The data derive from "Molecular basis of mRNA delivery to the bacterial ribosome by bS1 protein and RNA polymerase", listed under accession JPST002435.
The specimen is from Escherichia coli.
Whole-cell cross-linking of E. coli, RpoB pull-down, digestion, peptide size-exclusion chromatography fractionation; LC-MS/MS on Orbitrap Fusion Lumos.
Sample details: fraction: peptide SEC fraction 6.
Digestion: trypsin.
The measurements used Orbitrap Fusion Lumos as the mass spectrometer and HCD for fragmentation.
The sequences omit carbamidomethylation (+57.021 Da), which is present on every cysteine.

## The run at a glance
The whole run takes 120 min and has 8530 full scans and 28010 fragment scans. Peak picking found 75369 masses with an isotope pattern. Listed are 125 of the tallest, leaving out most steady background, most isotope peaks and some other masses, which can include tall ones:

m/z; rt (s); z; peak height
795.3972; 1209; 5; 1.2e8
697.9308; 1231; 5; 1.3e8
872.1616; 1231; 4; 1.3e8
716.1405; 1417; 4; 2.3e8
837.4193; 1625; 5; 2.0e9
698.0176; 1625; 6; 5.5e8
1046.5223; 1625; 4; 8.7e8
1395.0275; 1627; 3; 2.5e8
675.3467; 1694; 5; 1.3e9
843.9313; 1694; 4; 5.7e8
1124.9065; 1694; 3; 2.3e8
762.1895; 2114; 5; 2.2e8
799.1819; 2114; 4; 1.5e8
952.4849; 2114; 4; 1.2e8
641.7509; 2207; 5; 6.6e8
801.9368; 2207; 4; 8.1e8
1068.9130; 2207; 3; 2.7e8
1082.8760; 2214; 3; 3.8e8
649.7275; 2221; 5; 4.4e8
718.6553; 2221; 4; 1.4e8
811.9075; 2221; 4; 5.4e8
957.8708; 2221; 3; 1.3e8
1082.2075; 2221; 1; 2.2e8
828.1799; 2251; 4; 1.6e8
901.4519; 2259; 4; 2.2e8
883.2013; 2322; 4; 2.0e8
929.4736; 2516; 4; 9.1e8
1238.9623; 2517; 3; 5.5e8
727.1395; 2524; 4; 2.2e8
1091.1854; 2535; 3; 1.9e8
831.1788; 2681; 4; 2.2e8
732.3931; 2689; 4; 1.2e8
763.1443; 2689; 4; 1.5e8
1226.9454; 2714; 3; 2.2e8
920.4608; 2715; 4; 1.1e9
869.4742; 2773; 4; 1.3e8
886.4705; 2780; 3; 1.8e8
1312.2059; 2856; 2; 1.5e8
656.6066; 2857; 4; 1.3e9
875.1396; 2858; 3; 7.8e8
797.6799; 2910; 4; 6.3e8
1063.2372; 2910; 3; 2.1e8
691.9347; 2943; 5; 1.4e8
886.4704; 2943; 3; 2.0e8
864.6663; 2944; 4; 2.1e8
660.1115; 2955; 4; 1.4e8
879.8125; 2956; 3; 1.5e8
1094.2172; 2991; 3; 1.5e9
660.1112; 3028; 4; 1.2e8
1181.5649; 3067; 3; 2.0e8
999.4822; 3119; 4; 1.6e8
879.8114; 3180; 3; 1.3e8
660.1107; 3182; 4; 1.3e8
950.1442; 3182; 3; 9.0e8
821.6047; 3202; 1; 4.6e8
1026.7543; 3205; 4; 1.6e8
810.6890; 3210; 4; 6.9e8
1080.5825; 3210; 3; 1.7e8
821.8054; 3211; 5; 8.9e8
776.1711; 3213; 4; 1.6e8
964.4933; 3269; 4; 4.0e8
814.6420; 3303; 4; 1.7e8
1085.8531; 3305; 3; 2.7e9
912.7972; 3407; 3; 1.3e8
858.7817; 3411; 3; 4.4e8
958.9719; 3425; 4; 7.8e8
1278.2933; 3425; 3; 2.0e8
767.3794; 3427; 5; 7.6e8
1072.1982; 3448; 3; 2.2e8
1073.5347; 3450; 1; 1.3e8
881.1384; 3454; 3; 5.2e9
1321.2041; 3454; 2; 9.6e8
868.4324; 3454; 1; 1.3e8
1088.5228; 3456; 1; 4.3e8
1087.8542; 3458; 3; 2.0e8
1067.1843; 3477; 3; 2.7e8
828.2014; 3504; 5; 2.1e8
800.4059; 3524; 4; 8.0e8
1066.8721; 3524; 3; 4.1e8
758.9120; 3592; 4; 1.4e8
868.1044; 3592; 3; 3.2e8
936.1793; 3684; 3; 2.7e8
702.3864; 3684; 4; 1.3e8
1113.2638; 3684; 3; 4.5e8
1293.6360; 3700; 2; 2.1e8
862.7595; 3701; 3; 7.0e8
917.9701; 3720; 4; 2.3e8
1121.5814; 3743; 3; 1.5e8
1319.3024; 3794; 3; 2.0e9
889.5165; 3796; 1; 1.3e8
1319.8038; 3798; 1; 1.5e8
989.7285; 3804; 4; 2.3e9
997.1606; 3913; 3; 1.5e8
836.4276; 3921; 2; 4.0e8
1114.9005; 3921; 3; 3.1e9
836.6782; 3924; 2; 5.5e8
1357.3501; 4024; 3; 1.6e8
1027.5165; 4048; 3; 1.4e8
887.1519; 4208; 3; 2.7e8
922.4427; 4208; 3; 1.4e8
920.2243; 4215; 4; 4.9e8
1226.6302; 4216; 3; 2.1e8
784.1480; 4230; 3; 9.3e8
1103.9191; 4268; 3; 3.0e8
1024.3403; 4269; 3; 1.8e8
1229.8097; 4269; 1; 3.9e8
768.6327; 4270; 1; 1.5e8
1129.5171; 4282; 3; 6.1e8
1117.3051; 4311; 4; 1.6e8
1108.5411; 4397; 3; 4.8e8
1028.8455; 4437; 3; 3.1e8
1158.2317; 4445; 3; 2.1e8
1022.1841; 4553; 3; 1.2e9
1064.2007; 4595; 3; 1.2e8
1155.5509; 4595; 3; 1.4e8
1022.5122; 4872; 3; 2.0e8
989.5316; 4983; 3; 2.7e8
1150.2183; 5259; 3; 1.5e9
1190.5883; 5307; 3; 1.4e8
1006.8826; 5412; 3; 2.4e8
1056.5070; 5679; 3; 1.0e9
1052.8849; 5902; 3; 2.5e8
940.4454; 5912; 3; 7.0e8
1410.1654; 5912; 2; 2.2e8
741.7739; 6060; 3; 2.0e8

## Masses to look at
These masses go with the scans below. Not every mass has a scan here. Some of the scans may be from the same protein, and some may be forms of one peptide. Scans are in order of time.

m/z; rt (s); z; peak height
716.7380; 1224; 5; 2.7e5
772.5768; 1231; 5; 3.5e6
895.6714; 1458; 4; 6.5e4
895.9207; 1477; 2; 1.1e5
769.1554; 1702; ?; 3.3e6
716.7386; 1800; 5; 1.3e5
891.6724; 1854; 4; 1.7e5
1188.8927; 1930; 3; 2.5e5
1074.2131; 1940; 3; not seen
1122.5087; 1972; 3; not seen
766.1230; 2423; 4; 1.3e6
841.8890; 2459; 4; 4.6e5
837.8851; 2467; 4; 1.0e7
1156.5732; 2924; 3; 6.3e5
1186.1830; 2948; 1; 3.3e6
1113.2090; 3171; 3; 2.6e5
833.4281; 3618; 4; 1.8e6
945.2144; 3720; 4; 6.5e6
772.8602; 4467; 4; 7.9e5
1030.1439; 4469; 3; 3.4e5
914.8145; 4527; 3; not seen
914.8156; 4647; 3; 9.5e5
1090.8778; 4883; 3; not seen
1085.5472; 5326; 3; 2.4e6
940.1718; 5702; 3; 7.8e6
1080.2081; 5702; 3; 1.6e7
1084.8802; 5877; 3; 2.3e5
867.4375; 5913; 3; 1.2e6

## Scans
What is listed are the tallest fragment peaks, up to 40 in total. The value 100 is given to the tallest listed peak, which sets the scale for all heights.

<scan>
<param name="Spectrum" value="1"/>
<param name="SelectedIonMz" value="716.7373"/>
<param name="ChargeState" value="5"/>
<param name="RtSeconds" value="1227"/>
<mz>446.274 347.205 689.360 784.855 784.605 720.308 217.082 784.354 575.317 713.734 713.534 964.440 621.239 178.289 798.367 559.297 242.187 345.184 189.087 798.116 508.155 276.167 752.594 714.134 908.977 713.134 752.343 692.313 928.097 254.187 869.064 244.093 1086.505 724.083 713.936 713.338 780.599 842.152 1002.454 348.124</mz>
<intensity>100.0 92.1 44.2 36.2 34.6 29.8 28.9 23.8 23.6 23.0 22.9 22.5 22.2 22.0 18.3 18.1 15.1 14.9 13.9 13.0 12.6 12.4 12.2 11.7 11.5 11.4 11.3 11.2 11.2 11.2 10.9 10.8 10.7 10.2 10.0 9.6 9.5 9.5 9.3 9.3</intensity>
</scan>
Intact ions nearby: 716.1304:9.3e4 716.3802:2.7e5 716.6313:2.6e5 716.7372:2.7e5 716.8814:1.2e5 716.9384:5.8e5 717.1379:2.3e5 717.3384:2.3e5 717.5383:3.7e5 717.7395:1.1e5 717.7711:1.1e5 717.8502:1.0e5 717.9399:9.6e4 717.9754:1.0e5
What it could be:
#1 SEMCLVMEQM[Oxidation]GLVVEAHHHEVATAGQNEVATR | tentative, 55%
#2 SEMCLVM[Oxidation]EQMGLVVEAHHHEVATAGQNEVATR | doubtful, 35%
Source protein: Glutamine synthetase (glnA, P0A9C7)
Peak labels (first sequence): y2 276.167; y3 347.205; y4 446.274; y5 575.317; y6 689.360; y6++ 345.184; b2 217.082; b3 348.124; b4 508.155; b5 621.239; b6 720.308; b26+++ 964.440; b27+++ 1002.454; a2 189.087; a6 692.313; parent-H2O^5 713.134; parent-NH3^5 713.338; internal-NE 244.093; parent-NH3^5 isotope 713.534; parent-NH3^5 2nd isotope 713.734; parent-NH3^5 3rd isotope 713.936

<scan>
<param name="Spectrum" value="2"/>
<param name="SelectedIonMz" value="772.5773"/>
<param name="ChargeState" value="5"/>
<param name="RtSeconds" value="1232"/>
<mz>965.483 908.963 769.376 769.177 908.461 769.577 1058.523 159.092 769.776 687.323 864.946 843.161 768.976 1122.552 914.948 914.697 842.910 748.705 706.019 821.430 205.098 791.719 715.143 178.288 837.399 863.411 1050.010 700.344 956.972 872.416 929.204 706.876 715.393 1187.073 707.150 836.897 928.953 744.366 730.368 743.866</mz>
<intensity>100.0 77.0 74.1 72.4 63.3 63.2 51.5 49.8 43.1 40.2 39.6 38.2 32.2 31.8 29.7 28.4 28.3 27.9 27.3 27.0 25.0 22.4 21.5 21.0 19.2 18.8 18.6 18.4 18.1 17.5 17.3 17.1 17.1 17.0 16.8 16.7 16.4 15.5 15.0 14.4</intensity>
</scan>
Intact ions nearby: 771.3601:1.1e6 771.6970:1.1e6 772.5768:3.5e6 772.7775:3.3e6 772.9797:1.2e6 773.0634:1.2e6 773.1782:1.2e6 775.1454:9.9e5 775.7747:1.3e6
What it could be:
#1 FGSSISGSHVAIDDIEGAWNSSTQYEGGNKGHRPAVK | fairly confident, 90%
Source protein: Glutamine synthetase (glnA, P0A9C7)
Peak labels: y13++ 706.876; y15++ 821.430; y16++ 864.946; y17++ 908.461; y18++ 965.483; y19++ 1058.523; y19+++ 706.019; y21++ 1122.552; y21+++ 748.705; y22++ 1187.073; y22+++ 791.719; b2 205.098; b14++ 687.323; b15++ 743.866; b17++ 836.897; b18++ 872.416; y18-NH3++ 956.972; y19-NH3++ 1050.010; b18-H2O++ 863.411; parent-H2O^5 768.976; parent-NH3^5 769.177; imm. W 159.092; b15++ isotope 744.366; parent-NH3^5 isotope 769.376; parent-NH3^5 2nd isotope 769.577; parent-NH3^5 3rd isotope 769.776; b17++ isotope 837.399; y17++ isotope 908.963

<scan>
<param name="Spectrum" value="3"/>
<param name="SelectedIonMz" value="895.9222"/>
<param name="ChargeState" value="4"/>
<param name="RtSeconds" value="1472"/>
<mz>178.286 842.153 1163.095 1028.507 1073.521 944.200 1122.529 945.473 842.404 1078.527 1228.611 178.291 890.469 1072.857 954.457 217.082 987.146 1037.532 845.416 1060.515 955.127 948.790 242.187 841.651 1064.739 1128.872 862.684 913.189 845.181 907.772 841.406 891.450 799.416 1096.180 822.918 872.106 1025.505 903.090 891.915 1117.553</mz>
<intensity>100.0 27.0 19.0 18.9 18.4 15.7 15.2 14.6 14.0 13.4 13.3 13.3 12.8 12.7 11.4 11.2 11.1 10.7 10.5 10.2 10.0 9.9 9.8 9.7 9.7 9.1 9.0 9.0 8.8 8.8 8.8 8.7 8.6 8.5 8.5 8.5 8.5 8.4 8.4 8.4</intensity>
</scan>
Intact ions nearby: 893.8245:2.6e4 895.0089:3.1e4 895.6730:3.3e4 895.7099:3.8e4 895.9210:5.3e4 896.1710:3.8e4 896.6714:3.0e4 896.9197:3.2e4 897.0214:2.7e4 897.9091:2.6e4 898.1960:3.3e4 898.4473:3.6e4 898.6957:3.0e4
What it could be:
#1 SEMCLVM[Oxidation]EQMGLVVEAHHHEVATAGQNEVATR picked at isotope +1 | doubtful, 30%
#2 SEM[Oxidation]CLVMEQMGLVVEAHHHEVATAGQNEVATR picked at isotope +1 | doubtful, 25%
Source protein: Glutamine synthetase (glnA, P0A9C7), if the peptide is right
Peak labels (first sequence): y9 945.473; y11 1117.553; y19++ 1028.507; y22++ 1163.095; y23++ 1228.611; y27+++ 987.146; y30++++ 841.651; b2 217.082; y7-H2O 799.416

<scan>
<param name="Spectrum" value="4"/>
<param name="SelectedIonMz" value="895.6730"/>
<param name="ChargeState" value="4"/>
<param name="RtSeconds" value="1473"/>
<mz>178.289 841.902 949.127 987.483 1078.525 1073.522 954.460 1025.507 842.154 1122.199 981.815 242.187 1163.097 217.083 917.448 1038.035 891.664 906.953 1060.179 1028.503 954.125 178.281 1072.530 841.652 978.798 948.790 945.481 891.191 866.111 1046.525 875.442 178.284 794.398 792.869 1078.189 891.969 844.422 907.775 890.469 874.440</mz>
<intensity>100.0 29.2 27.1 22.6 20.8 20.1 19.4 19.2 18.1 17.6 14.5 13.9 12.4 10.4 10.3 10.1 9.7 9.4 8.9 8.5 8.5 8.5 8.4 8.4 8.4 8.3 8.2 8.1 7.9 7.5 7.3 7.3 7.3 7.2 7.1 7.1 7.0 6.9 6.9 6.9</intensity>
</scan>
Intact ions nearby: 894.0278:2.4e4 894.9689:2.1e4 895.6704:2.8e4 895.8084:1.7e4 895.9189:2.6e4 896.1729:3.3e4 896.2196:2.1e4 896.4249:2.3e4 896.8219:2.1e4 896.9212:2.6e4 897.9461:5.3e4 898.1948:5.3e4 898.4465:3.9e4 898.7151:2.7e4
What it could be:
#1 SEMCLVM[Oxidation]EQMGLVVEAHHHEVATAGQNEVATR | doubtful, 35%
#2 SEM[Oxidation]CLVMEQMGLVVEAHHHEVATAGQNEVATR | doubtful, 25%
#3 SEMCLVMEQM[Oxidation]GLVVEAHHHEVATAGQNEVATR | doubtful, 25%
Source protein: Glutamine synthetase (glnA, P0A9C7)
Peak labels (first sequence): y8 874.440; y9 945.481; y10 1046.525; y19++ 1028.503; y22++ 1163.097; y26+++ 954.125; y29+++ 1078.189; y30++++ 841.652; b2 217.083; y30++++ isotope 841.902; y30++++ 2nd isotope 842.154; y8 isotope 875.442; y26+++ isotope 954.460; y29+++ isotope 1078.525

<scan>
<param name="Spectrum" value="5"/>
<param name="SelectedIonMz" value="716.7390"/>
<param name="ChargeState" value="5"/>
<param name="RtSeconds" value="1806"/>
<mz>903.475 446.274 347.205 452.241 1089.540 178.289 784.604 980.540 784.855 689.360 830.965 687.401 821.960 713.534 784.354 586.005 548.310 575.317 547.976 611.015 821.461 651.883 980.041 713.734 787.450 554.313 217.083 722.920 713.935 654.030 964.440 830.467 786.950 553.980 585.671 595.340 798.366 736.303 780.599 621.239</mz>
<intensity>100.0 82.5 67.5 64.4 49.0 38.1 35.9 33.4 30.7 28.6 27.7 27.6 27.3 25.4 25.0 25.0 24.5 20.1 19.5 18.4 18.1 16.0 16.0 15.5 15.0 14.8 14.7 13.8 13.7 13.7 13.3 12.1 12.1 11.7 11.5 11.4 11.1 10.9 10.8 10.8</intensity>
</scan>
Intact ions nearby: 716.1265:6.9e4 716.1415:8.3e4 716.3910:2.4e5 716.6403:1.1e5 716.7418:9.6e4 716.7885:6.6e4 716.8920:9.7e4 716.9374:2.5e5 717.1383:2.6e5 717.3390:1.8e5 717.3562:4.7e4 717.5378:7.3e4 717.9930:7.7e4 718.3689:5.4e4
What it could be:
#1 SEMCLVM[Oxidation]EQMGLVVEAHHHEVATAGQNEVATR | doubtful, 25%
#2 SEMCLVMEQM[Oxidation]GLVVEAHHHEVATAGQNEVATR | doubtful, 20%
#3 SEM[Oxidation]CLVMEQMGLVVEAHHHEVATAGQNEVATR | doubtful, 15%
Source protein: Glutamine synthetase (glnA, P0A9C7), if the peptide is right
Peak labels (first sequence): y3 347.205; y4 446.274; y5 575.317; y6 689.360; b2 217.083; b5 621.239; b26+++ 964.440

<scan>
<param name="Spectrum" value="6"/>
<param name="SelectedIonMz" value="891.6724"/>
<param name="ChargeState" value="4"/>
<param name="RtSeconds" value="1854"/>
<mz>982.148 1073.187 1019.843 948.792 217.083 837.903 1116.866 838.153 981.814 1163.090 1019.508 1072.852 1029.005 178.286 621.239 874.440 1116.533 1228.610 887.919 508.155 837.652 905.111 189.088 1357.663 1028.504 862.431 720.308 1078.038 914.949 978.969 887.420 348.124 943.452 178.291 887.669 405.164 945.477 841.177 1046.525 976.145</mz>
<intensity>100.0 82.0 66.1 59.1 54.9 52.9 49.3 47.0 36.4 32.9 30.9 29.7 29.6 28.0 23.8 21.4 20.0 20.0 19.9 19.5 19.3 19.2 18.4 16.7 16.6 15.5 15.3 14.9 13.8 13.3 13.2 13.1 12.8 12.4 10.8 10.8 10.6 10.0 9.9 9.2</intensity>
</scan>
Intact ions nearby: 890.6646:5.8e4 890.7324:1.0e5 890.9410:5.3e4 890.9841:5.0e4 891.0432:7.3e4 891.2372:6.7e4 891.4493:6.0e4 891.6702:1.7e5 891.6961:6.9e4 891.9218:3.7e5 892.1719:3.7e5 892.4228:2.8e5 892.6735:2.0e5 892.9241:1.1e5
What it could be:
#1 SEMCLVMEQMGLVVEAHHHEVATAGQNEVATR | fairly confident, 90%
Source protein: Glutamine synthetase (glnA, P0A9C7)
Peak labels: y8 874.440; y9 945.477; y10 1046.525; y18++ 978.969; y19++ 1028.504; y20++ 1078.038; y22++ 1163.090; y23++ 1228.610; y25+++ 905.111; y26+++ 948.792; y27+++ 981.814; y28+++ 1019.508; y29+++ 1072.852; y30+++ 1116.533; y30++++ 837.652; b2 217.083; b3 348.124; b4 508.155; b5 621.239; b6 720.308; a2 189.088; parent-NH3++++ 887.420; internal-MCL 405.164; y30++++ isotope 837.903; y30++++ 2nd isotope 838.153; parent-NH3++++ isotope 887.669; parent-NH3++++ 2nd isotope 887.919; y27+++ isotope 982.148; y28+++ isotope 1019.843; y19++ isotope 1029.005; y29+++ isotope 1073.187; y30+++ isotope 1116.866

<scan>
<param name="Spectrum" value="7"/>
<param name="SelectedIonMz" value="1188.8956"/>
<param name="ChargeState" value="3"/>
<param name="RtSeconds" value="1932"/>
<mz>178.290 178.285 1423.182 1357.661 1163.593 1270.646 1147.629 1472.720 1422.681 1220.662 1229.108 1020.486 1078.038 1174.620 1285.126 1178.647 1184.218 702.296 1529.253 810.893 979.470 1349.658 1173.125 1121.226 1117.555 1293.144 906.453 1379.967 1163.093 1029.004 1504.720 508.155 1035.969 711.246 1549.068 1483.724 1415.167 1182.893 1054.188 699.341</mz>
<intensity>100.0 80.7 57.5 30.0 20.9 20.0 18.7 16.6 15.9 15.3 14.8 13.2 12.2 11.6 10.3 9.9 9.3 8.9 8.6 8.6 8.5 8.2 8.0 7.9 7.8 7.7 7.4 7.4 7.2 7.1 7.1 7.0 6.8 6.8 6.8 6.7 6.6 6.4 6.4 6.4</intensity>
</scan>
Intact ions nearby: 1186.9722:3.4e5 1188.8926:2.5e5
What it could be:
#1 SEMCLVMEQMGLVVEAHHHEVATAGQN[Deamidated]EVATR | tentative, 50%
#2 SEMCLVMEQMGLVVEAHHHEVATAGQ[Deamidated]NEVATR | doubtful, 20%
Source protein: Glutamine synthetase (glnA, P0A9C7), if the peptide is right
Peak labels (first sequence): y14 1483.724; y15++ 810.893; y18++ 979.470; y19++ 1029.004; y22++ 1163.593; y23++ 1229.108; y24++ 1293.144; y25++ 1357.661; y26++ 1423.182; y27++ 1472.720; y28++ 1529.253; b4 508.155; y19-NH3++ 1020.486; b6-H2O 702.296; parent-H2O+++ 1182.893

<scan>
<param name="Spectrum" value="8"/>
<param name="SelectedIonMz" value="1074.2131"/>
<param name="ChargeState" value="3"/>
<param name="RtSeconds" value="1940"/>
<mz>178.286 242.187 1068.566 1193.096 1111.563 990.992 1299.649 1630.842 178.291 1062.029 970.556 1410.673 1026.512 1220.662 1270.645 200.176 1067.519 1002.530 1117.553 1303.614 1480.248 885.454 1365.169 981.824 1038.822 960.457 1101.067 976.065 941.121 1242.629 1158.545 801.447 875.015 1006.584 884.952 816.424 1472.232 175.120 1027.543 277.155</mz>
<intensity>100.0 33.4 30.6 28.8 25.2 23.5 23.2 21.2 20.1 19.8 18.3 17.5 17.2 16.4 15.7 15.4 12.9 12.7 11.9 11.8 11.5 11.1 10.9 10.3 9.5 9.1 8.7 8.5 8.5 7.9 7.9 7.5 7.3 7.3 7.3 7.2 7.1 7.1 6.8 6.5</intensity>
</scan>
What it could be:
#1 LYTLMNVYVAAPDHPIHQEPEPLSEVTR picked at isotope +1 | confident, 99%
Source protein: HTH-type transcriptional regulator YhaJ (yhaJ, P67661)
Peak labels: y1 175.120; y7 801.447; y9 1027.543; y14++ 816.424; y15++ 884.952; y17++ 990.992; y18++ 1026.512; y19++ 1062.029; y20++ 1111.563; y21++ 1193.096; y22++ 1242.629; y23++ 1299.649; y24++ 1365.169; y26++ 1472.232; y26+++ 981.824; b2 277.155; y15++ isotope 885.454

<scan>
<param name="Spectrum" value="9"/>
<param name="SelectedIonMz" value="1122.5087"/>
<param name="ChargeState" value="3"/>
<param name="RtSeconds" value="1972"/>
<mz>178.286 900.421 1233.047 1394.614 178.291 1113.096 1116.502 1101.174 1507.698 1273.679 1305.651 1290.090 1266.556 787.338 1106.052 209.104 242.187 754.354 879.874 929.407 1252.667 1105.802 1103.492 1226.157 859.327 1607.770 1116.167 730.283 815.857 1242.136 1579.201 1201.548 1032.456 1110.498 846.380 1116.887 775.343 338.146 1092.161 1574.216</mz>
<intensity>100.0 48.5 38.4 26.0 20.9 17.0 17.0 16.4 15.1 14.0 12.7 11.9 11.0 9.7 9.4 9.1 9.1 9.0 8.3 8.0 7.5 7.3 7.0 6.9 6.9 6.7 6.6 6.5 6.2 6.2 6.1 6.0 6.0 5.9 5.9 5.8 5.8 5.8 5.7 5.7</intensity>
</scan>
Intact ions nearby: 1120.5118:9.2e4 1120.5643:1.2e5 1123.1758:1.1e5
What it could be:
#1 AHEGSTGFIPAGM[Oxidation]DGNAEVIGAYAWAHEMSSGK picked at isotope +1 | fairly confident, 85%
Source protein: Phosphopentomutase (deoB, P0A6K8)
Peak labels: y7 775.343; y8 846.380; y9 1032.456; y10 1103.492; y11 1266.556; y13 1394.614; y14 1507.698; y14++ 754.354; y24++ 1233.047; b2 209.104; b3 338.146; b8 787.338; b9 900.421; b18++ 879.874; b19++ 929.407; parent-H2O+++ 1116.167; parent-NH3+++ 1116.502

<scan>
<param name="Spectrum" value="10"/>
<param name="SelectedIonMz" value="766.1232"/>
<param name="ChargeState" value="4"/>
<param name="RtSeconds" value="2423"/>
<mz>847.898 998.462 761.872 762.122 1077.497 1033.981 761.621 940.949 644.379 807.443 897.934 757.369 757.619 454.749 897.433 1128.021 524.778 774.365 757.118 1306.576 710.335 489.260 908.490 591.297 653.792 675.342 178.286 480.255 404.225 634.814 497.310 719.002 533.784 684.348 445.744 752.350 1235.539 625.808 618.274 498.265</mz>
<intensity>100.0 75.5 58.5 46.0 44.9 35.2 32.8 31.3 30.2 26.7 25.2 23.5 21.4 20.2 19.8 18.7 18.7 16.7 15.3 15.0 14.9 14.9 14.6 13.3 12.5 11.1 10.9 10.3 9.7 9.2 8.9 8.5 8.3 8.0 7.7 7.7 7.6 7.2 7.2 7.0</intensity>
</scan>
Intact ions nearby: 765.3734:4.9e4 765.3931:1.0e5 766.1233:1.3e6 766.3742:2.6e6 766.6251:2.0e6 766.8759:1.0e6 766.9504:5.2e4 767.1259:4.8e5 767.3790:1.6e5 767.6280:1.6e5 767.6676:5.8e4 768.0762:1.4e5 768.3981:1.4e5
What it could be:
#1 TGKPIFYTSADSVFQIACHEETFGLDK | confident, 99%
Source protein: Phosphopentomutase (deoB, P0A6K8)
Peak labels: y10 1235.539; y10++ 618.274; y11 1306.576; y11++ 653.792; y12++ 710.335; y13++ 774.365; y14++ 847.898; y15++ 897.433; y16++ 940.949; y17++ 998.462; y18++ 1033.981; y19++ 1077.497; y20++ 1128.021; y20+++ 752.350; b5 497.310; b6 644.379; b7 807.443; b7++ 404.225; b8 908.490; b8++ 454.749; b9++ 498.265; b10++ 533.784; b11++ 591.297; b12++ 634.814; b13++ 684.348; b8-H2O++ 445.744; b9-H2O++ 489.260; b10-H2O++ 524.778; b12-H2O++ 625.808; b13-H2O++ 675.342; parent-H2O++++ 761.621; parent-NH3++++ 761.872; parent-NH3++++ isotope 762.122; y15++ isotope 897.934

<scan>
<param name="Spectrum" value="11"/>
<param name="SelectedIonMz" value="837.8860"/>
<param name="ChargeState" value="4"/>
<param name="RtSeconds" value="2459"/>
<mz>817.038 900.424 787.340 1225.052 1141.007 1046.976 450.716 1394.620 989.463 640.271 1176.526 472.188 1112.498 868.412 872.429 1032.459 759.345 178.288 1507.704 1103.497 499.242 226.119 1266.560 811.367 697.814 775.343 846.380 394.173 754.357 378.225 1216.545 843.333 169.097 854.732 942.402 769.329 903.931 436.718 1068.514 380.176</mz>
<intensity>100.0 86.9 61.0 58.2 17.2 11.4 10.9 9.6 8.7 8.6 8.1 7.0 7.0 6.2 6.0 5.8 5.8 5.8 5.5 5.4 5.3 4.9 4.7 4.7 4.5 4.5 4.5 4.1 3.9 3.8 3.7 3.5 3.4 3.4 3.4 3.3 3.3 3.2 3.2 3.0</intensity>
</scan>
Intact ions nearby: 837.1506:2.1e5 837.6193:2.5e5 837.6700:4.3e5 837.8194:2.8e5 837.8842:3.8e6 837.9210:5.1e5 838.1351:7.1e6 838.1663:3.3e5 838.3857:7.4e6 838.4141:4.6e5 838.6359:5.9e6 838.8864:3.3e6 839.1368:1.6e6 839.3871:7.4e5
What it could be:
#1 AHEGSTGFIPAGMDGNAEVIGAYAWAHEMSSGK | confident, 99%
Source protein: Phosphopentomutase (deoB, P0A6K8)
Peak labels: y7 775.343; y8 846.380; y9 1032.459; y10 1103.497; y11 1266.560; y13 1394.620; y13++ 697.814; y14 1507.704; y14++ 754.357; y16++ 868.412; y17++ 903.931; y19++ 989.463; y20++ 1046.976; y21++ 1112.498; y22++ 1141.007; y23++ 1176.526; y24++ 1225.052; y24+++ 817.038; y25+++ 854.732; b7 640.271; b8 787.340; b8++ 394.173; b9 900.424; b9++ 450.716; b10++ 499.242; b11 1068.514; y24-NH3++ 1216.545; b8-H2O 769.329; a8 759.345; a9 872.429; internal-PA 169.097; internal-PAG 226.119; internal-PAGMD 472.188

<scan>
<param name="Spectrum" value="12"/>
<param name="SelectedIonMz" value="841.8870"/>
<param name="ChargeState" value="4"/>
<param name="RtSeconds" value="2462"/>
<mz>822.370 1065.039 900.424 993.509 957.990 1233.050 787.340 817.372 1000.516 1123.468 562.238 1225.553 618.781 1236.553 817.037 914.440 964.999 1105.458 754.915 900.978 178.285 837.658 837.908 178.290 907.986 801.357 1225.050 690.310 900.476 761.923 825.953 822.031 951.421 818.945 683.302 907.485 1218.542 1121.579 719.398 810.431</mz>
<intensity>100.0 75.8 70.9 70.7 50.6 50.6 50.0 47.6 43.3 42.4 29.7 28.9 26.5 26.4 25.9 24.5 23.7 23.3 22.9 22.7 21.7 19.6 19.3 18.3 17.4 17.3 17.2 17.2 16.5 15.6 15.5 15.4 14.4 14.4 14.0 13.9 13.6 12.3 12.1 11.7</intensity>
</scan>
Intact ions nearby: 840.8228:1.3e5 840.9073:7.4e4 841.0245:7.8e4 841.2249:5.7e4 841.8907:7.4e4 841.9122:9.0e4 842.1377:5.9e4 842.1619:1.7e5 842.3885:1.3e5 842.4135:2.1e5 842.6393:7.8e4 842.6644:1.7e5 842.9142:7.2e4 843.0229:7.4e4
What it could be:
#1 AHEGSTGFIPAGMDGNAEVIGAYAWAHEM[Oxidation]SSGK | tentative, 40%
#2 AHEGSTGFIPAGM[Oxidation]DGNAEVIGAYAWAHEMSSGK | doubtful, 20%
Source protein: Phosphopentomutase (deoB, P0A6K8), if the peptide is right
Peak labels (first sequence): y24++ 1233.050; y24+++ 822.370; b8 787.340; b9 900.424

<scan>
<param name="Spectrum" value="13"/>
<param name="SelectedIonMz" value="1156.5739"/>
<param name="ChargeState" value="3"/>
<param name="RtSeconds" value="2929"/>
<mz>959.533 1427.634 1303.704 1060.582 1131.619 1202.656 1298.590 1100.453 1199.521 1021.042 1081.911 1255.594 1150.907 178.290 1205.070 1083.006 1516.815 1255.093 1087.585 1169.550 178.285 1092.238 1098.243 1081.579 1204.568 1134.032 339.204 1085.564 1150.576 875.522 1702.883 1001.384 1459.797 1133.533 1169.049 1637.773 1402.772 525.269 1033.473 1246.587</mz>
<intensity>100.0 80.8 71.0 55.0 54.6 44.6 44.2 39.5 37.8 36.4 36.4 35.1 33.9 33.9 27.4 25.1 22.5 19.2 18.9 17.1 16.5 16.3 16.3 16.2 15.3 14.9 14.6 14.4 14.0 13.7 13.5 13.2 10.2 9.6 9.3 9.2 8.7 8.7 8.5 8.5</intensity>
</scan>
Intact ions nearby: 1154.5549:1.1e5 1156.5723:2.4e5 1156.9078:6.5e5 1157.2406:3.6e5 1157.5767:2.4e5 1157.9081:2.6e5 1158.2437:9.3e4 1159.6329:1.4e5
What it could be:
#1 AVMDDHTCAVVVEPIQGEGGVTAATPEFLQGLR | fairly confident, 90%
Source protein: Acetylornithine/succinyldiaminopimelate aminotransferase (argD, Q8X4S6)
Peak labels: y8 959.533; y9 1060.582; y10 1131.619; y11 1202.656; y12 1303.704; y13 1402.772; y14 1459.797; y15 1516.815; y17 1702.883; y20++ 1021.042; y21++ 1085.564; b9 1001.384; b10 1100.453; b11 1199.521; b12 1298.590; b13 1427.634; b15 1637.773; b20++ 1033.473; b21++ 1083.006; b22++ 1133.533; b23++ 1169.049; b24++ 1204.568; b25++ 1255.093; b25-NH3++ 1246.587; parent-H2O+++ 1150.576; parent-NH3+++ 1150.907; internal-PIQ 339.204; internal-PIQGE 525.269; b22++ isotope 1134.032; b23++ isotope 1169.550; b24++ isotope 1205.070; b25++ isotope 1255.594

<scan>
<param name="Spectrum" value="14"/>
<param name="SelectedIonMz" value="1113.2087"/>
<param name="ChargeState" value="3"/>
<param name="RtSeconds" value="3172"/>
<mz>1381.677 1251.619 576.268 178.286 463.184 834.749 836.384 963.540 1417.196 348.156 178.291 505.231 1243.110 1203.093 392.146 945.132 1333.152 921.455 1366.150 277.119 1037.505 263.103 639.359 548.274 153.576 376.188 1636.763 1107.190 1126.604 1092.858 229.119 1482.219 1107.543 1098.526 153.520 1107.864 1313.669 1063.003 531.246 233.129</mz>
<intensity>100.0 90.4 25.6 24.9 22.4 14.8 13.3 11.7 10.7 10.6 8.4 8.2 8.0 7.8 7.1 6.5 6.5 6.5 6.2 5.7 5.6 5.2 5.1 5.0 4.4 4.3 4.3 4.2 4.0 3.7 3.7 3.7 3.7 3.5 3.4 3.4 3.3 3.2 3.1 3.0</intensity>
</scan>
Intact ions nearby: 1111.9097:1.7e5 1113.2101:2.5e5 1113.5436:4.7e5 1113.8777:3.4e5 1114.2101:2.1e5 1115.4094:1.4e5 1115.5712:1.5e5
What it could be:
#1 IDFEAPYPPLANGGFICYGEYPNIQHNLK | fairly confident, 90%
Source protein: Anaerobic ribonucleoside-triphosphate reductase (nrdD, P28903)
Peak labels: y5 639.359; y8 963.540; y9 1126.604; y21++ 1203.093; y22++ 1251.619; y23++ 1333.152; y24++ 1381.677; y25++ 1417.196; b2 229.119; b3 376.188; b4 505.231; b5 576.268; b7 836.384; y22-NH3++ 1243.110; a5 548.274; internal-DF 263.103; internal-FE 277.119; internal-FEA 348.156; internal-DFE 392.146; internal-DFEA 463.184

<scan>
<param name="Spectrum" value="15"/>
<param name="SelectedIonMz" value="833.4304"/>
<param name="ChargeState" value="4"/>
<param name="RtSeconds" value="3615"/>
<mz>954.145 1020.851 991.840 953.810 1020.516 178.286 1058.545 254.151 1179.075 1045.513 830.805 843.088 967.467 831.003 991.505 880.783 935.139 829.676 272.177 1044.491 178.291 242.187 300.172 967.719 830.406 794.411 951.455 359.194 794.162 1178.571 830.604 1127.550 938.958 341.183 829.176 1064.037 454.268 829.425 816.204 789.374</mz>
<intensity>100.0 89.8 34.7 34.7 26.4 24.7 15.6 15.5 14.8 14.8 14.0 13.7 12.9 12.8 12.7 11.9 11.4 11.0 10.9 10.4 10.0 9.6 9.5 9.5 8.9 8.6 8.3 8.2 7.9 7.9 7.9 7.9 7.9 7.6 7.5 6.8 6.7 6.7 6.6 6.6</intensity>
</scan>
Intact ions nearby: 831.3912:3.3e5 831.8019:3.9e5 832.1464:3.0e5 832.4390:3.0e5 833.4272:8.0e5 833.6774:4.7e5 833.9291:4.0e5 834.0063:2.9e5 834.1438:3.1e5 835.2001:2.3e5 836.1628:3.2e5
What it could be:
#1 ASISLGYIGIHETINALFGGEHVYDNE[Methyl]QLR | doubtful, 25%
#2 ASISLGYIGIHETINALFGGEHVYD[Methyl]NEQLR | doubtful, 10%
Source protein: Anaerobic ribonucleoside-triphosphate reductase (nrdD, P28903), if the peptide is right
Peak labels (first sequence): y7 951.455; y13++ 789.374; y18++ 1045.513; y20++ 1178.571; y25+++ 953.810; y26+++ 991.505; y27+++ 1020.516; b4 359.194; b3-H2O 254.151; b4-H2O 341.183; b5-H2O 454.268; b21-NH3++ 1064.037; parent-NH3++++ 829.176; parent-NH3++++ isotope 829.425; parent-NH3++++ 2nd isotope 829.676; y25+++ isotope 954.145; y26+++ isotope 991.840; y27+++ isotope 1020.851; y20++ isotope 1179.075

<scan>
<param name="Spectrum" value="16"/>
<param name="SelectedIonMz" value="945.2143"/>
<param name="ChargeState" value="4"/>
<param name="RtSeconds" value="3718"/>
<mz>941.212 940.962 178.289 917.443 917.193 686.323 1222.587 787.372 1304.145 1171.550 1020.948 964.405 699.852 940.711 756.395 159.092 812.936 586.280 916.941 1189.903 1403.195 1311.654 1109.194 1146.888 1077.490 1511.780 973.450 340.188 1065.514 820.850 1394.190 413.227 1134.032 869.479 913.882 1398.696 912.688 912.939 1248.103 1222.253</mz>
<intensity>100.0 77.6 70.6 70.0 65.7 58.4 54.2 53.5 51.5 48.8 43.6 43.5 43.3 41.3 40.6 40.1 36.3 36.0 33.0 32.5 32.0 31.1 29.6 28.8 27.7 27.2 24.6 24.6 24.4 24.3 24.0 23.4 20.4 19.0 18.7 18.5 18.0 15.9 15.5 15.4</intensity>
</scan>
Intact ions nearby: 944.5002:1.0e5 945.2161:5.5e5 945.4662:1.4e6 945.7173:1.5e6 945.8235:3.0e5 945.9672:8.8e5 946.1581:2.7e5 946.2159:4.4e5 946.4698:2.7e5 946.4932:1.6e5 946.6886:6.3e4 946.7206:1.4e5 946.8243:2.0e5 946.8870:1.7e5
What it could be:
#1 LPELMSLLRDDDILILTADHGCDPTWTGTDHTR | confident, 99%
Source protein: Phosphopentomutase (deoB, P0A6K8)
Peak labels: y3 413.227; y6 686.323; y7 787.372; y8 973.450; y10 1171.550; y10++ 586.280; y14++ 820.850; y16++ 913.882; y17++ 964.405; y18++ 1020.948; y19++ 1077.490; y20++ 1134.032; y28+++ 1065.514; y29+++ 1109.194; y30+++ 1146.888; y31+++ 1189.903; y32+++ 1222.253; y32++++ 916.941; b3 340.188; b12 1398.696; b12++ 699.852; b13 1511.780; b13++ 756.395; b14++ 812.936; b15++ 869.479; b23++ 1304.145; b25++ 1403.195; b25-H2O++ 1394.190; parent-H2O++++ 940.711; parent-NH3++++ 940.962; imm. W 159.092; y32++++ isotope 917.193; y32++++ 2nd isotope 917.443; parent-NH3++++ isotope 941.212; y32+++ isotope 1222.587

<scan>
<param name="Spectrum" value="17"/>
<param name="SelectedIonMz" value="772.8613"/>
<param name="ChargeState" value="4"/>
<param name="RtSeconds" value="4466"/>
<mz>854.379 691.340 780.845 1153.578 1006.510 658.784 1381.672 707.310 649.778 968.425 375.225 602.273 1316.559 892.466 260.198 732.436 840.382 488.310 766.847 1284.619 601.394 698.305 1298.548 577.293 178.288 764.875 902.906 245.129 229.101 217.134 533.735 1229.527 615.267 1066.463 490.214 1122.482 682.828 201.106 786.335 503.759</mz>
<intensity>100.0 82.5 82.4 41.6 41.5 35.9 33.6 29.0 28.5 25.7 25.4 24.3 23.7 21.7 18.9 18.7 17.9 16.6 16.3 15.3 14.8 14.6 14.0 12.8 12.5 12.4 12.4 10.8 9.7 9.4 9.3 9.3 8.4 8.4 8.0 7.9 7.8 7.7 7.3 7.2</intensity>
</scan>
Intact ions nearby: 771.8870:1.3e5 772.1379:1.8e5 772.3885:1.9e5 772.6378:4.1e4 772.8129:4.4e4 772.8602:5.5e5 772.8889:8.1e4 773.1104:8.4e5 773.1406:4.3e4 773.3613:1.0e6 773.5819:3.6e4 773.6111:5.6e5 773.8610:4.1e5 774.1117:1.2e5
What it could be:
#1 GDIHYHDLDYSPFFPMFNCMLIDLK | confident, 99%
Source protein: Anaerobic ribonucleoside-triphosphate reductase (nrdD, P28903)
Peak labels: y2 260.198; y3 375.225; y4 488.310; y5 601.394; y6 732.436; y7 892.466; y8 1006.510; y8++ 503.759; y9 1153.578; y9++ 577.293; y10 1284.619; y11 1381.672; y11++ 691.340; y12++ 764.875; b9 1066.463; b9++ 533.735; b10 1229.527; b10++ 615.267; b11 1316.559; b11++ 658.784; b12++ 707.310; b13++ 780.845; b14++ 854.379; b15++ 902.906; b15+++ 602.273; b16++ 968.425; b19+++ 786.335; y11-NH3++ 682.828; b11-H2O 1298.548; b11-H2O++ 649.778; b12-H2O++ 698.305; internal-PM-CO 201.106; internal-PF-CO 217.134; internal-PM 229.101; internal-PF 245.129; internal-PMFN 490.214

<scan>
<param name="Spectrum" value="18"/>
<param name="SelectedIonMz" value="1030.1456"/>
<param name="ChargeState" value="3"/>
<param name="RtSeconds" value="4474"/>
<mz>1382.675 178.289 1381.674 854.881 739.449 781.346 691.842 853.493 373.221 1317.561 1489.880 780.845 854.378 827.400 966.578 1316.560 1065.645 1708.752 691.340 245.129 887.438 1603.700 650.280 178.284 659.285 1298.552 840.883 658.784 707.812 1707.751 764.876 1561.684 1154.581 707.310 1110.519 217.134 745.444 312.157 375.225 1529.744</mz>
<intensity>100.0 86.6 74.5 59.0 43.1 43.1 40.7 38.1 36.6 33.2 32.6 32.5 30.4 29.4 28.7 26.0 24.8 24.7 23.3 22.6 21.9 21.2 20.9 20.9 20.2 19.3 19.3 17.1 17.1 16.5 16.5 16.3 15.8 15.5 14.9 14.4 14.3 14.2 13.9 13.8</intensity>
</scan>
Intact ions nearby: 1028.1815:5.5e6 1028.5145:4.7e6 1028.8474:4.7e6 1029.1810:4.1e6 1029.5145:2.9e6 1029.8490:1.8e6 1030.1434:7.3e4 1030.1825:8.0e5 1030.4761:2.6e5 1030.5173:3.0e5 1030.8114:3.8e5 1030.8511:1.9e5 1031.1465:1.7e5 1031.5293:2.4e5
Same neutral mass as scan 17, at another charge and at about the same time. Recurring here: scan 17's b11++, b12++, b13++, b14++, y3, y11, y11++ and y12++.
What it could be:
#1 GDIHYHDLDYSPFFPMFNCMLIDLK | tentative, 60%
Source protein: Anaerobic ribonucleoside-triphosphate reductase (nrdD, P28903), if the peptide is right
Peak labels: y3 375.225; y11 1381.674; y11++ 691.340; y12++ 764.876; b11 1316.560; b11++ 658.784; b12++ 707.310; b13++ 780.845; b14 1707.751; b14++ 854.378; b11-H2O 1298.552; b11++ isotope 659.285; b12++ isotope 707.812; b13++ isotope 781.346; b14++ isotope 854.881; b11 isotope 1317.561; y11 isotope 1382.675; b14 isotope 1708.752

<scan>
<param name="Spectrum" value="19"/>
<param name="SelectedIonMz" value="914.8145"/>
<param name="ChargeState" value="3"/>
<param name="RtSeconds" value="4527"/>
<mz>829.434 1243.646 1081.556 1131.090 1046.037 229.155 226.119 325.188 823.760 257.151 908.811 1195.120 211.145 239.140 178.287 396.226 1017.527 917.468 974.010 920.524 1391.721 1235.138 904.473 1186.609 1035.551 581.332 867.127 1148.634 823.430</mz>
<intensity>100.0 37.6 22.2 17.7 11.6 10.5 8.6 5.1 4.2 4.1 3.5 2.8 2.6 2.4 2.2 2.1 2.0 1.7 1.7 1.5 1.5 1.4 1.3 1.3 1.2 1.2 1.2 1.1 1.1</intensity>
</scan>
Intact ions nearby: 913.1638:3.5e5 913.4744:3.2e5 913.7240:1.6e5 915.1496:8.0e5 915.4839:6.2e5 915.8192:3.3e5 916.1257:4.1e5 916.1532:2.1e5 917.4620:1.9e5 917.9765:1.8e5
What it could be:
#1 E[Methyl]IPQVAGSLEEALNELDLDREFLK | fairly confident, 90%
Source protein: Glutamine synthetase (glnA, P0A9C7)
Peak labels: y7 920.524; y8 1035.551; y9 1148.634; y11 1391.721; y15++ 917.468; y16++ 974.010; y17++ 1017.527; y18++ 1046.037; y19++ 1081.556; y20++ 1131.090; y21++ 1195.120; y22++ 1243.646; y22+++ 829.434; y23+++ 867.127; b2 257.151; b5 581.332; y21-NH3++ 1186.609; y22-NH3++ 1235.138; b2-H2O 239.140; a2 229.155; parent-H2O+++ 908.811; internal-IP 211.145; internal-PQ 226.119; internal-PQV 325.188; internal-PQVA 396.226

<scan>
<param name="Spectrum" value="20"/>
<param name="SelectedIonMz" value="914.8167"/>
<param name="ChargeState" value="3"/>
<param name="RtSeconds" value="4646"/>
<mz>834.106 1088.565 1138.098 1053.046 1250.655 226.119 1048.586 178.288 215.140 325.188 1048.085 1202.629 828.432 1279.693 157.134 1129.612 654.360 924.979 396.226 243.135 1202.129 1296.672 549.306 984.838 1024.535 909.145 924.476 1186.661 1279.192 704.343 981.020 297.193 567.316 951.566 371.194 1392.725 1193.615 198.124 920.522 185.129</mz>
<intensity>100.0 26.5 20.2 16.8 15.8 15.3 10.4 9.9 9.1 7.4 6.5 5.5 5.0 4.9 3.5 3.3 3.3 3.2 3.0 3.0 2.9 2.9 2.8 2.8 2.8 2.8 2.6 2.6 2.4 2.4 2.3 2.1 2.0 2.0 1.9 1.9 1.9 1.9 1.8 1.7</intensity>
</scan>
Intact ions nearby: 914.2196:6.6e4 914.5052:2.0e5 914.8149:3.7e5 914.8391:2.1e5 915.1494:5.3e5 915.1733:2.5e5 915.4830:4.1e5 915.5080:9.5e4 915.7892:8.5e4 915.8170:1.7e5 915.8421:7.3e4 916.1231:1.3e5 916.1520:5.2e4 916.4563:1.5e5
What it could be:
#1 EIPQVAGSLE[Methyl]EALNELDLDREFLK | doubtful, 20%
#2 EIPQVAGSLEEALNE[Methyl]LDLDREFLK | doubtful, 10%
#3 EIPQVAGSLEE[Methyl]ALNELDLDREFLK | doubtful, 10%
Source protein: Glutamine synthetase (glnA, P0A9C7), if the peptide is right
Peak labels (first sequence): y7 920.522; y15++ 924.476; y16++ 981.020; y17++ 1024.535; y18++ 1053.046; y19++ 1088.565; y20++ 1138.098; y21++ 1202.129; y22++ 1250.655; y22+++ 834.106; b2 243.135; b5 567.316; y21-NH3++ 1193.615; b5-H2O 549.306; a2 215.140; parent-NH3+++ 909.145; internal-PQV 325.188; internal-PQVA 396.226; y15++ isotope 924.979; y21++ isotope 1202.629

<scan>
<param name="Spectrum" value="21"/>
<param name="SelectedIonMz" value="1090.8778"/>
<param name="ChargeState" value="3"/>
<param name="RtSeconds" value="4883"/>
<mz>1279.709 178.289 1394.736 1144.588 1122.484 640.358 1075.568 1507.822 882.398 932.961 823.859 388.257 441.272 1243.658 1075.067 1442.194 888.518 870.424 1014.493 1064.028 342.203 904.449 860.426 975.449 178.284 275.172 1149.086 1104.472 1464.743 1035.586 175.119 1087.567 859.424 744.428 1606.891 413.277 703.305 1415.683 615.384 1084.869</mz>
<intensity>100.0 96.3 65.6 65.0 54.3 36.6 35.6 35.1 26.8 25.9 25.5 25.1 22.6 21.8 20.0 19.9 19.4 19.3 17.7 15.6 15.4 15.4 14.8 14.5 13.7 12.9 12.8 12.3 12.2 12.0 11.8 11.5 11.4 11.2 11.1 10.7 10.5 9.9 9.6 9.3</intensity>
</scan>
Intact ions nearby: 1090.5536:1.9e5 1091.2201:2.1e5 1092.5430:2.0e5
What it could be:
#1 GINESDM[Oxidation]VLM[Oxidation]PDASTAVIDPFFADSTLIIR | fairly confident, 90%
Source protein: Glutamine synthetase (glnA, P0A9C7)
Peak labels: y1 175.119; y8 888.518; y9 1035.586; y11 1279.709; y11++ 640.358; y12 1394.736; y13 1507.822; y14 1606.891; y20++ 1075.067; b9 975.449; b10 1122.484; b10-H2O 1104.472; parent-H2O+++ 1084.869; y20++ isotope 1075.568

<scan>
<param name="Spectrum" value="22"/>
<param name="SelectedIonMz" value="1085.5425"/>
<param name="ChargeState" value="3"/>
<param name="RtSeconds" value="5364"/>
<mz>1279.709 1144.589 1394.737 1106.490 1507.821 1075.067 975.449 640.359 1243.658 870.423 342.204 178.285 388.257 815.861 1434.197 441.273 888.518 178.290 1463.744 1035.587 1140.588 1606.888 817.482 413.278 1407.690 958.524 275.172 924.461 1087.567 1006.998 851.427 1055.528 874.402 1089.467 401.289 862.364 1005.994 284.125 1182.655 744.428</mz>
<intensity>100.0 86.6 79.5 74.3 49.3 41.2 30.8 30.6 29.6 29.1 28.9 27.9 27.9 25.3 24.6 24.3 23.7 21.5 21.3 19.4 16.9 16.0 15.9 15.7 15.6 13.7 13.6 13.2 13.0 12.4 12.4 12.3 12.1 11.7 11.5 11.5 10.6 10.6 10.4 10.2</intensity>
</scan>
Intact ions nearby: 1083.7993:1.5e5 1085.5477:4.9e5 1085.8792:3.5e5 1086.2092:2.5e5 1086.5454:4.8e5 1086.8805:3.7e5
Compared with scan 21, this peptide measures about 16.01 Da lighter. Recurring here: that scan's y8, y9, y11, y11++, y12, y13, y14 and y20++. Moved by the same mass: that scan's b10 to 1106.490.
What it could be:
#1 GINESDM[Oxidation]VLMPDASTAVIDPFFADSTLIIR | fairly confident, 90%
Source protein: Glutamine synthetase (glnA, P0A9C7)
Peak labels: y3 401.289; y7 817.482; y8 888.518; y9 1035.587; y10 1182.655; y11 1279.709; y11++ 640.359; y12 1394.737; y13 1507.821; y14 1606.888; y20++ 1075.067; y21++ 1140.588; b8 862.364; b9 975.449; b10 1106.490; b10-NH3 1089.467; internal-PDA 284.125
Another precursor seems to contribute: LLDVPFTMADATTLTEAGYVGEDVENIIQK, 3+, precursor 1085.21. Ions: y2 275.172; b3 342.204; y3 388.257; b4 441.273; y6 744.428; y8 958.524; y9 1087.567; y10 1144.589; y11 1243.658; y13 1463.744

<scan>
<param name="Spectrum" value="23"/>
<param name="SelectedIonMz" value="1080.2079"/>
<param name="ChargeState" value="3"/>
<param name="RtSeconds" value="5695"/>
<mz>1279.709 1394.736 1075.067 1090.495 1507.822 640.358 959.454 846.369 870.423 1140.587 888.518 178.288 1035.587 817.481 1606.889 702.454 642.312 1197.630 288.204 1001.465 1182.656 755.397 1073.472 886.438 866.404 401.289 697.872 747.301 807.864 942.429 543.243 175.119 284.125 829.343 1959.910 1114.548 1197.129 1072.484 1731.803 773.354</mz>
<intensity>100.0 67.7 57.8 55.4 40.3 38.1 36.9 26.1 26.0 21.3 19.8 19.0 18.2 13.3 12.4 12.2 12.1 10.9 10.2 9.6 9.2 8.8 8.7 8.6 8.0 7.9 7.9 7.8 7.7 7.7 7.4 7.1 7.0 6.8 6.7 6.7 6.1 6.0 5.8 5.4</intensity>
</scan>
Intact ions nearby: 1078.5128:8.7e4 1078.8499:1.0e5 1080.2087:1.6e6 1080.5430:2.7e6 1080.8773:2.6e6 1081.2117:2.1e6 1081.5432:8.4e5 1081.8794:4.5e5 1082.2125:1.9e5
Compared with scan 22, this peptide measures about 16.00 Da lighter. Shared peaks include scan 22's y10, y11, y11++, y12, y13, y14, y20++ and y21++. Moved by the same mass: that scan's b8 to 846.369, b9 to 959.454, b10 to 1090.495.
What it could be:
#1 GINESDMVLMPDASTAVIDPFFADSTLIIR | confident, 99%
Source protein: Glutamine synthetase (glnA, P0A9C7)
Peak labels: y1 175.119; y2 288.204; y3 401.289; y6 702.454; y7 817.481; y8 888.518; y9 1035.587; y10 1182.656; y11 1279.709; y11++ 640.358; y12 1394.736; y12++ 697.872; y13 1507.822; y14 1606.889; y20++ 1075.067; y21++ 1140.587; y22++ 1197.129; b7 747.301; b8 846.369; b9 959.454; b10 1090.495; b17 1731.803; b19 1959.910; b8-NH3 829.343; b9-NH3 942.429; b10-H2O 1072.484; b10-NH3 1073.472; internal-PDA 284.125; internal-PDASTA 543.243; y22++ isotope 1197.630

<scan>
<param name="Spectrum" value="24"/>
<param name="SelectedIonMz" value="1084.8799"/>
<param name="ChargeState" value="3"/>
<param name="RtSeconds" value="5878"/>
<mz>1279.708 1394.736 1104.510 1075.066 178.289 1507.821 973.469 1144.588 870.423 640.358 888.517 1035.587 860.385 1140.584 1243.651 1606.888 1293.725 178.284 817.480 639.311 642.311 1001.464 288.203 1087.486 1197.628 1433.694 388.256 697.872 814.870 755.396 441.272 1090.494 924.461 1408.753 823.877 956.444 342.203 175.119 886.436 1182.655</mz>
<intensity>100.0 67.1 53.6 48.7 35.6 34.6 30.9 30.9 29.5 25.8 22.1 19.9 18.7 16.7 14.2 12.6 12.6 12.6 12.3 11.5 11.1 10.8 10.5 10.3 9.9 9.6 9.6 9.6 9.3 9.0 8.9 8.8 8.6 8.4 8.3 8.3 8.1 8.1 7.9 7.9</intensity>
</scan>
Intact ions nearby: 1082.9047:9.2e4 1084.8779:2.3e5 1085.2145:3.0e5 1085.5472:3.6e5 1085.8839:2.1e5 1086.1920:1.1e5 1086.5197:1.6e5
What it could be:
#1 GINE[Methyl]SDMVLMPDASTAVIDPFFADSTLIIR | doubtful, 25%
#2 GINESD[Methyl]MVLMPDASTAVIDPFFADSTLIIR | doubtful, 10%
Source protein: Glutamine synthetase (glnA, P0A9C7), if the peptide is right
Peak labels (first sequence): y1 175.119; y2 288.203; y7 817.480; y8 888.517; y9 1035.587; y10 1182.655; y11 1279.708; y11++ 640.358; y12 1394.736; y12++ 697.872; y13 1507.821; y14 1606.888; y20++ 1075.066; y21++ 1140.584; b8 860.385; b9 973.469; b10 1104.510; b9-NH3 956.444; b10-NH3 1087.486

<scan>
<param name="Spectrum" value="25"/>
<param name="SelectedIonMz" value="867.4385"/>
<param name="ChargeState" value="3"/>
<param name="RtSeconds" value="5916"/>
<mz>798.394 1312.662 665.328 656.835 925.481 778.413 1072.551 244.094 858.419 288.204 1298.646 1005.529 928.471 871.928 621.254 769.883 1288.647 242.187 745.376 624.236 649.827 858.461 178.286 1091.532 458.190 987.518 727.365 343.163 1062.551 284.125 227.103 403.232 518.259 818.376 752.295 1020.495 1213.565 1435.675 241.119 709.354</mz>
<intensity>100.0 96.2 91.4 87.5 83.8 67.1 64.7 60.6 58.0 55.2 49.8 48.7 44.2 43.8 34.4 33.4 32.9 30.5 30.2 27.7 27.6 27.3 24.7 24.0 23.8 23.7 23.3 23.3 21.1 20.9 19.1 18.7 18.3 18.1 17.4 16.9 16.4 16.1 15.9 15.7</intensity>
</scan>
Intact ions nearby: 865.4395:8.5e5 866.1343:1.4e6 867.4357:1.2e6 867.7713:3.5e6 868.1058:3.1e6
What it could be:
#1 STGIADTVLFGPEPE[Methyl]FFLFDDIR | leaning, 80%
#2 STGIADTVLFGPE[Methyl]PEFFLFDDIR | doubtful, 10%
Source protein: Glutamine synthetase (glnA, P0A9C7)
Peak labels (first sequence): y2 288.204; y3 403.232; y4 518.259; y5 665.328; y6 778.413; y7 925.481; y8 1072.551; y10 1312.662; y10++ 656.835; y12++ 769.883; y13++ 798.394; y14++ 871.928; y15++ 928.471; b8 745.376; b9 858.461; b10 1005.529; b11 1062.551; b13 1288.647; b8-H2O 727.365; b10-H2O 987.518; internal-PE 227.103; internal-PE[Methyl] 241.119; internal-GPE 284.125

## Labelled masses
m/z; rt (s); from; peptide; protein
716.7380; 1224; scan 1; SEMCLVMEQM[Oxidation]GLVVEAHHHEVATAGQNEVATR (site uncertain); glnA
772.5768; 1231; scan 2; FGSSISGSHVAIDDIEGAWNSSTQYEGGNKGHRPAVK; glnA
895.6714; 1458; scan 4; SEMCLVM[Oxidation]EQMGLVVEAHHHEVATAGQNEVATR (site uncertain); glnA
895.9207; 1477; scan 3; SEMCLVM[Oxidation]EQMGLVVEAHHHEVATAGQNEVATR picked at isotope +1 (only a guess); glnA, if the peptide is right
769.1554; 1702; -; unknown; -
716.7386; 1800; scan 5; SEMCLVM[Oxidation]EQMGLVVEAHHHEVATAGQNEVATR (only a guess); glnA, if the peptide is right
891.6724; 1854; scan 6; SEMCLVMEQMGLVVEAHHHEVATAGQNEVATR; glnA
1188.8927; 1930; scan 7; SEMCLVMEQMGLVVEAHHHEVATAGQN[Deamidated]EVATR (only a guess); glnA, if the peptide is right
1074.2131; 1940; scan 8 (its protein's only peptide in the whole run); LYTLMNVYVAAPDHPIHQEPEPLSEVTR picked at isotope +1; yhaJ (rests on one peptide)
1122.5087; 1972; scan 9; AHEGSTGFIPAGM[Oxidation]DGNAEVIGAYAWAHEMSSGK picked at isotope +1; deoB
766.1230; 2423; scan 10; TGKPIFYTSADSVFQIACHEETFGLDK; deoB
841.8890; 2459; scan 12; AHEGSTGFIPAGMDGNAEVIGAYAWAHEM[Oxidation]SSGK (only a guess); deoB, if the peptide is right
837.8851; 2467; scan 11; AHEGSTGFIPAGMDGNAEVIGAYAWAHEMSSGK; deoB
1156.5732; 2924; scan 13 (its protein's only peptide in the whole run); AVMDDHTCAVVVEPIQGEGGVTAATPEFLQGLR; argD (rests on one peptide)
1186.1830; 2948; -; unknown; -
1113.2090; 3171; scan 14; IDFEAPYPPLANGGFICYGEYPNIQHNLK; nrdD
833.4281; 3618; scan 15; ASISLGYIGIHETINALFGGEHVYDNE[Methyl]QLR (only a guess); nrdD, if the peptide is right
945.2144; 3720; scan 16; LPELMSLLRDDDILILTADHGCDPTWTGTDHTR; deoB
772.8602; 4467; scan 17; GDIHYHDLDYSPFFPMFNCMLIDLK; nrdD
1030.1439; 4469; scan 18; GDIHYHDLDYSPFFPMFNCMLIDLK (uncertain); nrdD, if the peptide is right
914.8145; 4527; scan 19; E[Methyl]IPQVAGSLEEALNELDLDREFLK; glnA
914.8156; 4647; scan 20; EIPQVAGSLE[Methyl]EALNELDLDREFLK (only a guess); glnA, if the peptide is right
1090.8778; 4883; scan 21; GINESDM[Oxidation]VLM[Oxidation]PDASTAVIDPFFADSTLIIR; glnA
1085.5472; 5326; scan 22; GINESDM[Oxidation]VLMPDASTAVIDPFFADSTLIIR; glnA
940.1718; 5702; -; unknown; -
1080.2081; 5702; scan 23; GINESDMVLMPDASTAVIDPFFADSTLIIR; glnA
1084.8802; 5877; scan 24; GINE[Methyl]SDMVLMPDASTAVIDPFFADSTLIIR (only a guess); glnA, if the peptide is right
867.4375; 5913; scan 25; STGIADTVLFGPEPE[Methyl]FFLFDDIR (site uncertain); glnA

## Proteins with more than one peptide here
- Scans 1, 2, 4, 6, 19, 21, 22, 23 and 25: 5 peptides of Glutamine synthetase (glnA, P0A9C7). These scans cover residues 60-89, 118-177, 194-225 and 407-430 of its 469 residues. Scans 3, 5, 7, 20 and 24 may belong here too.
- Scans 9, 10, 11 and 16: 3 peptides of Phosphopentomutase (deoB, P0A6K8). These scans cover residues 64-96, 163-189 and 329-361 of its 407 residues. Scan 12 may belong here too.
- Scans 14 and 17: 2 peptides of Anaerobic ribonucleoside-triphosphate reductase (nrdD, P28903). These scans cover residues 157-181 and 591-619 of its 712 residues. Scans 15 and 18 may belong here too.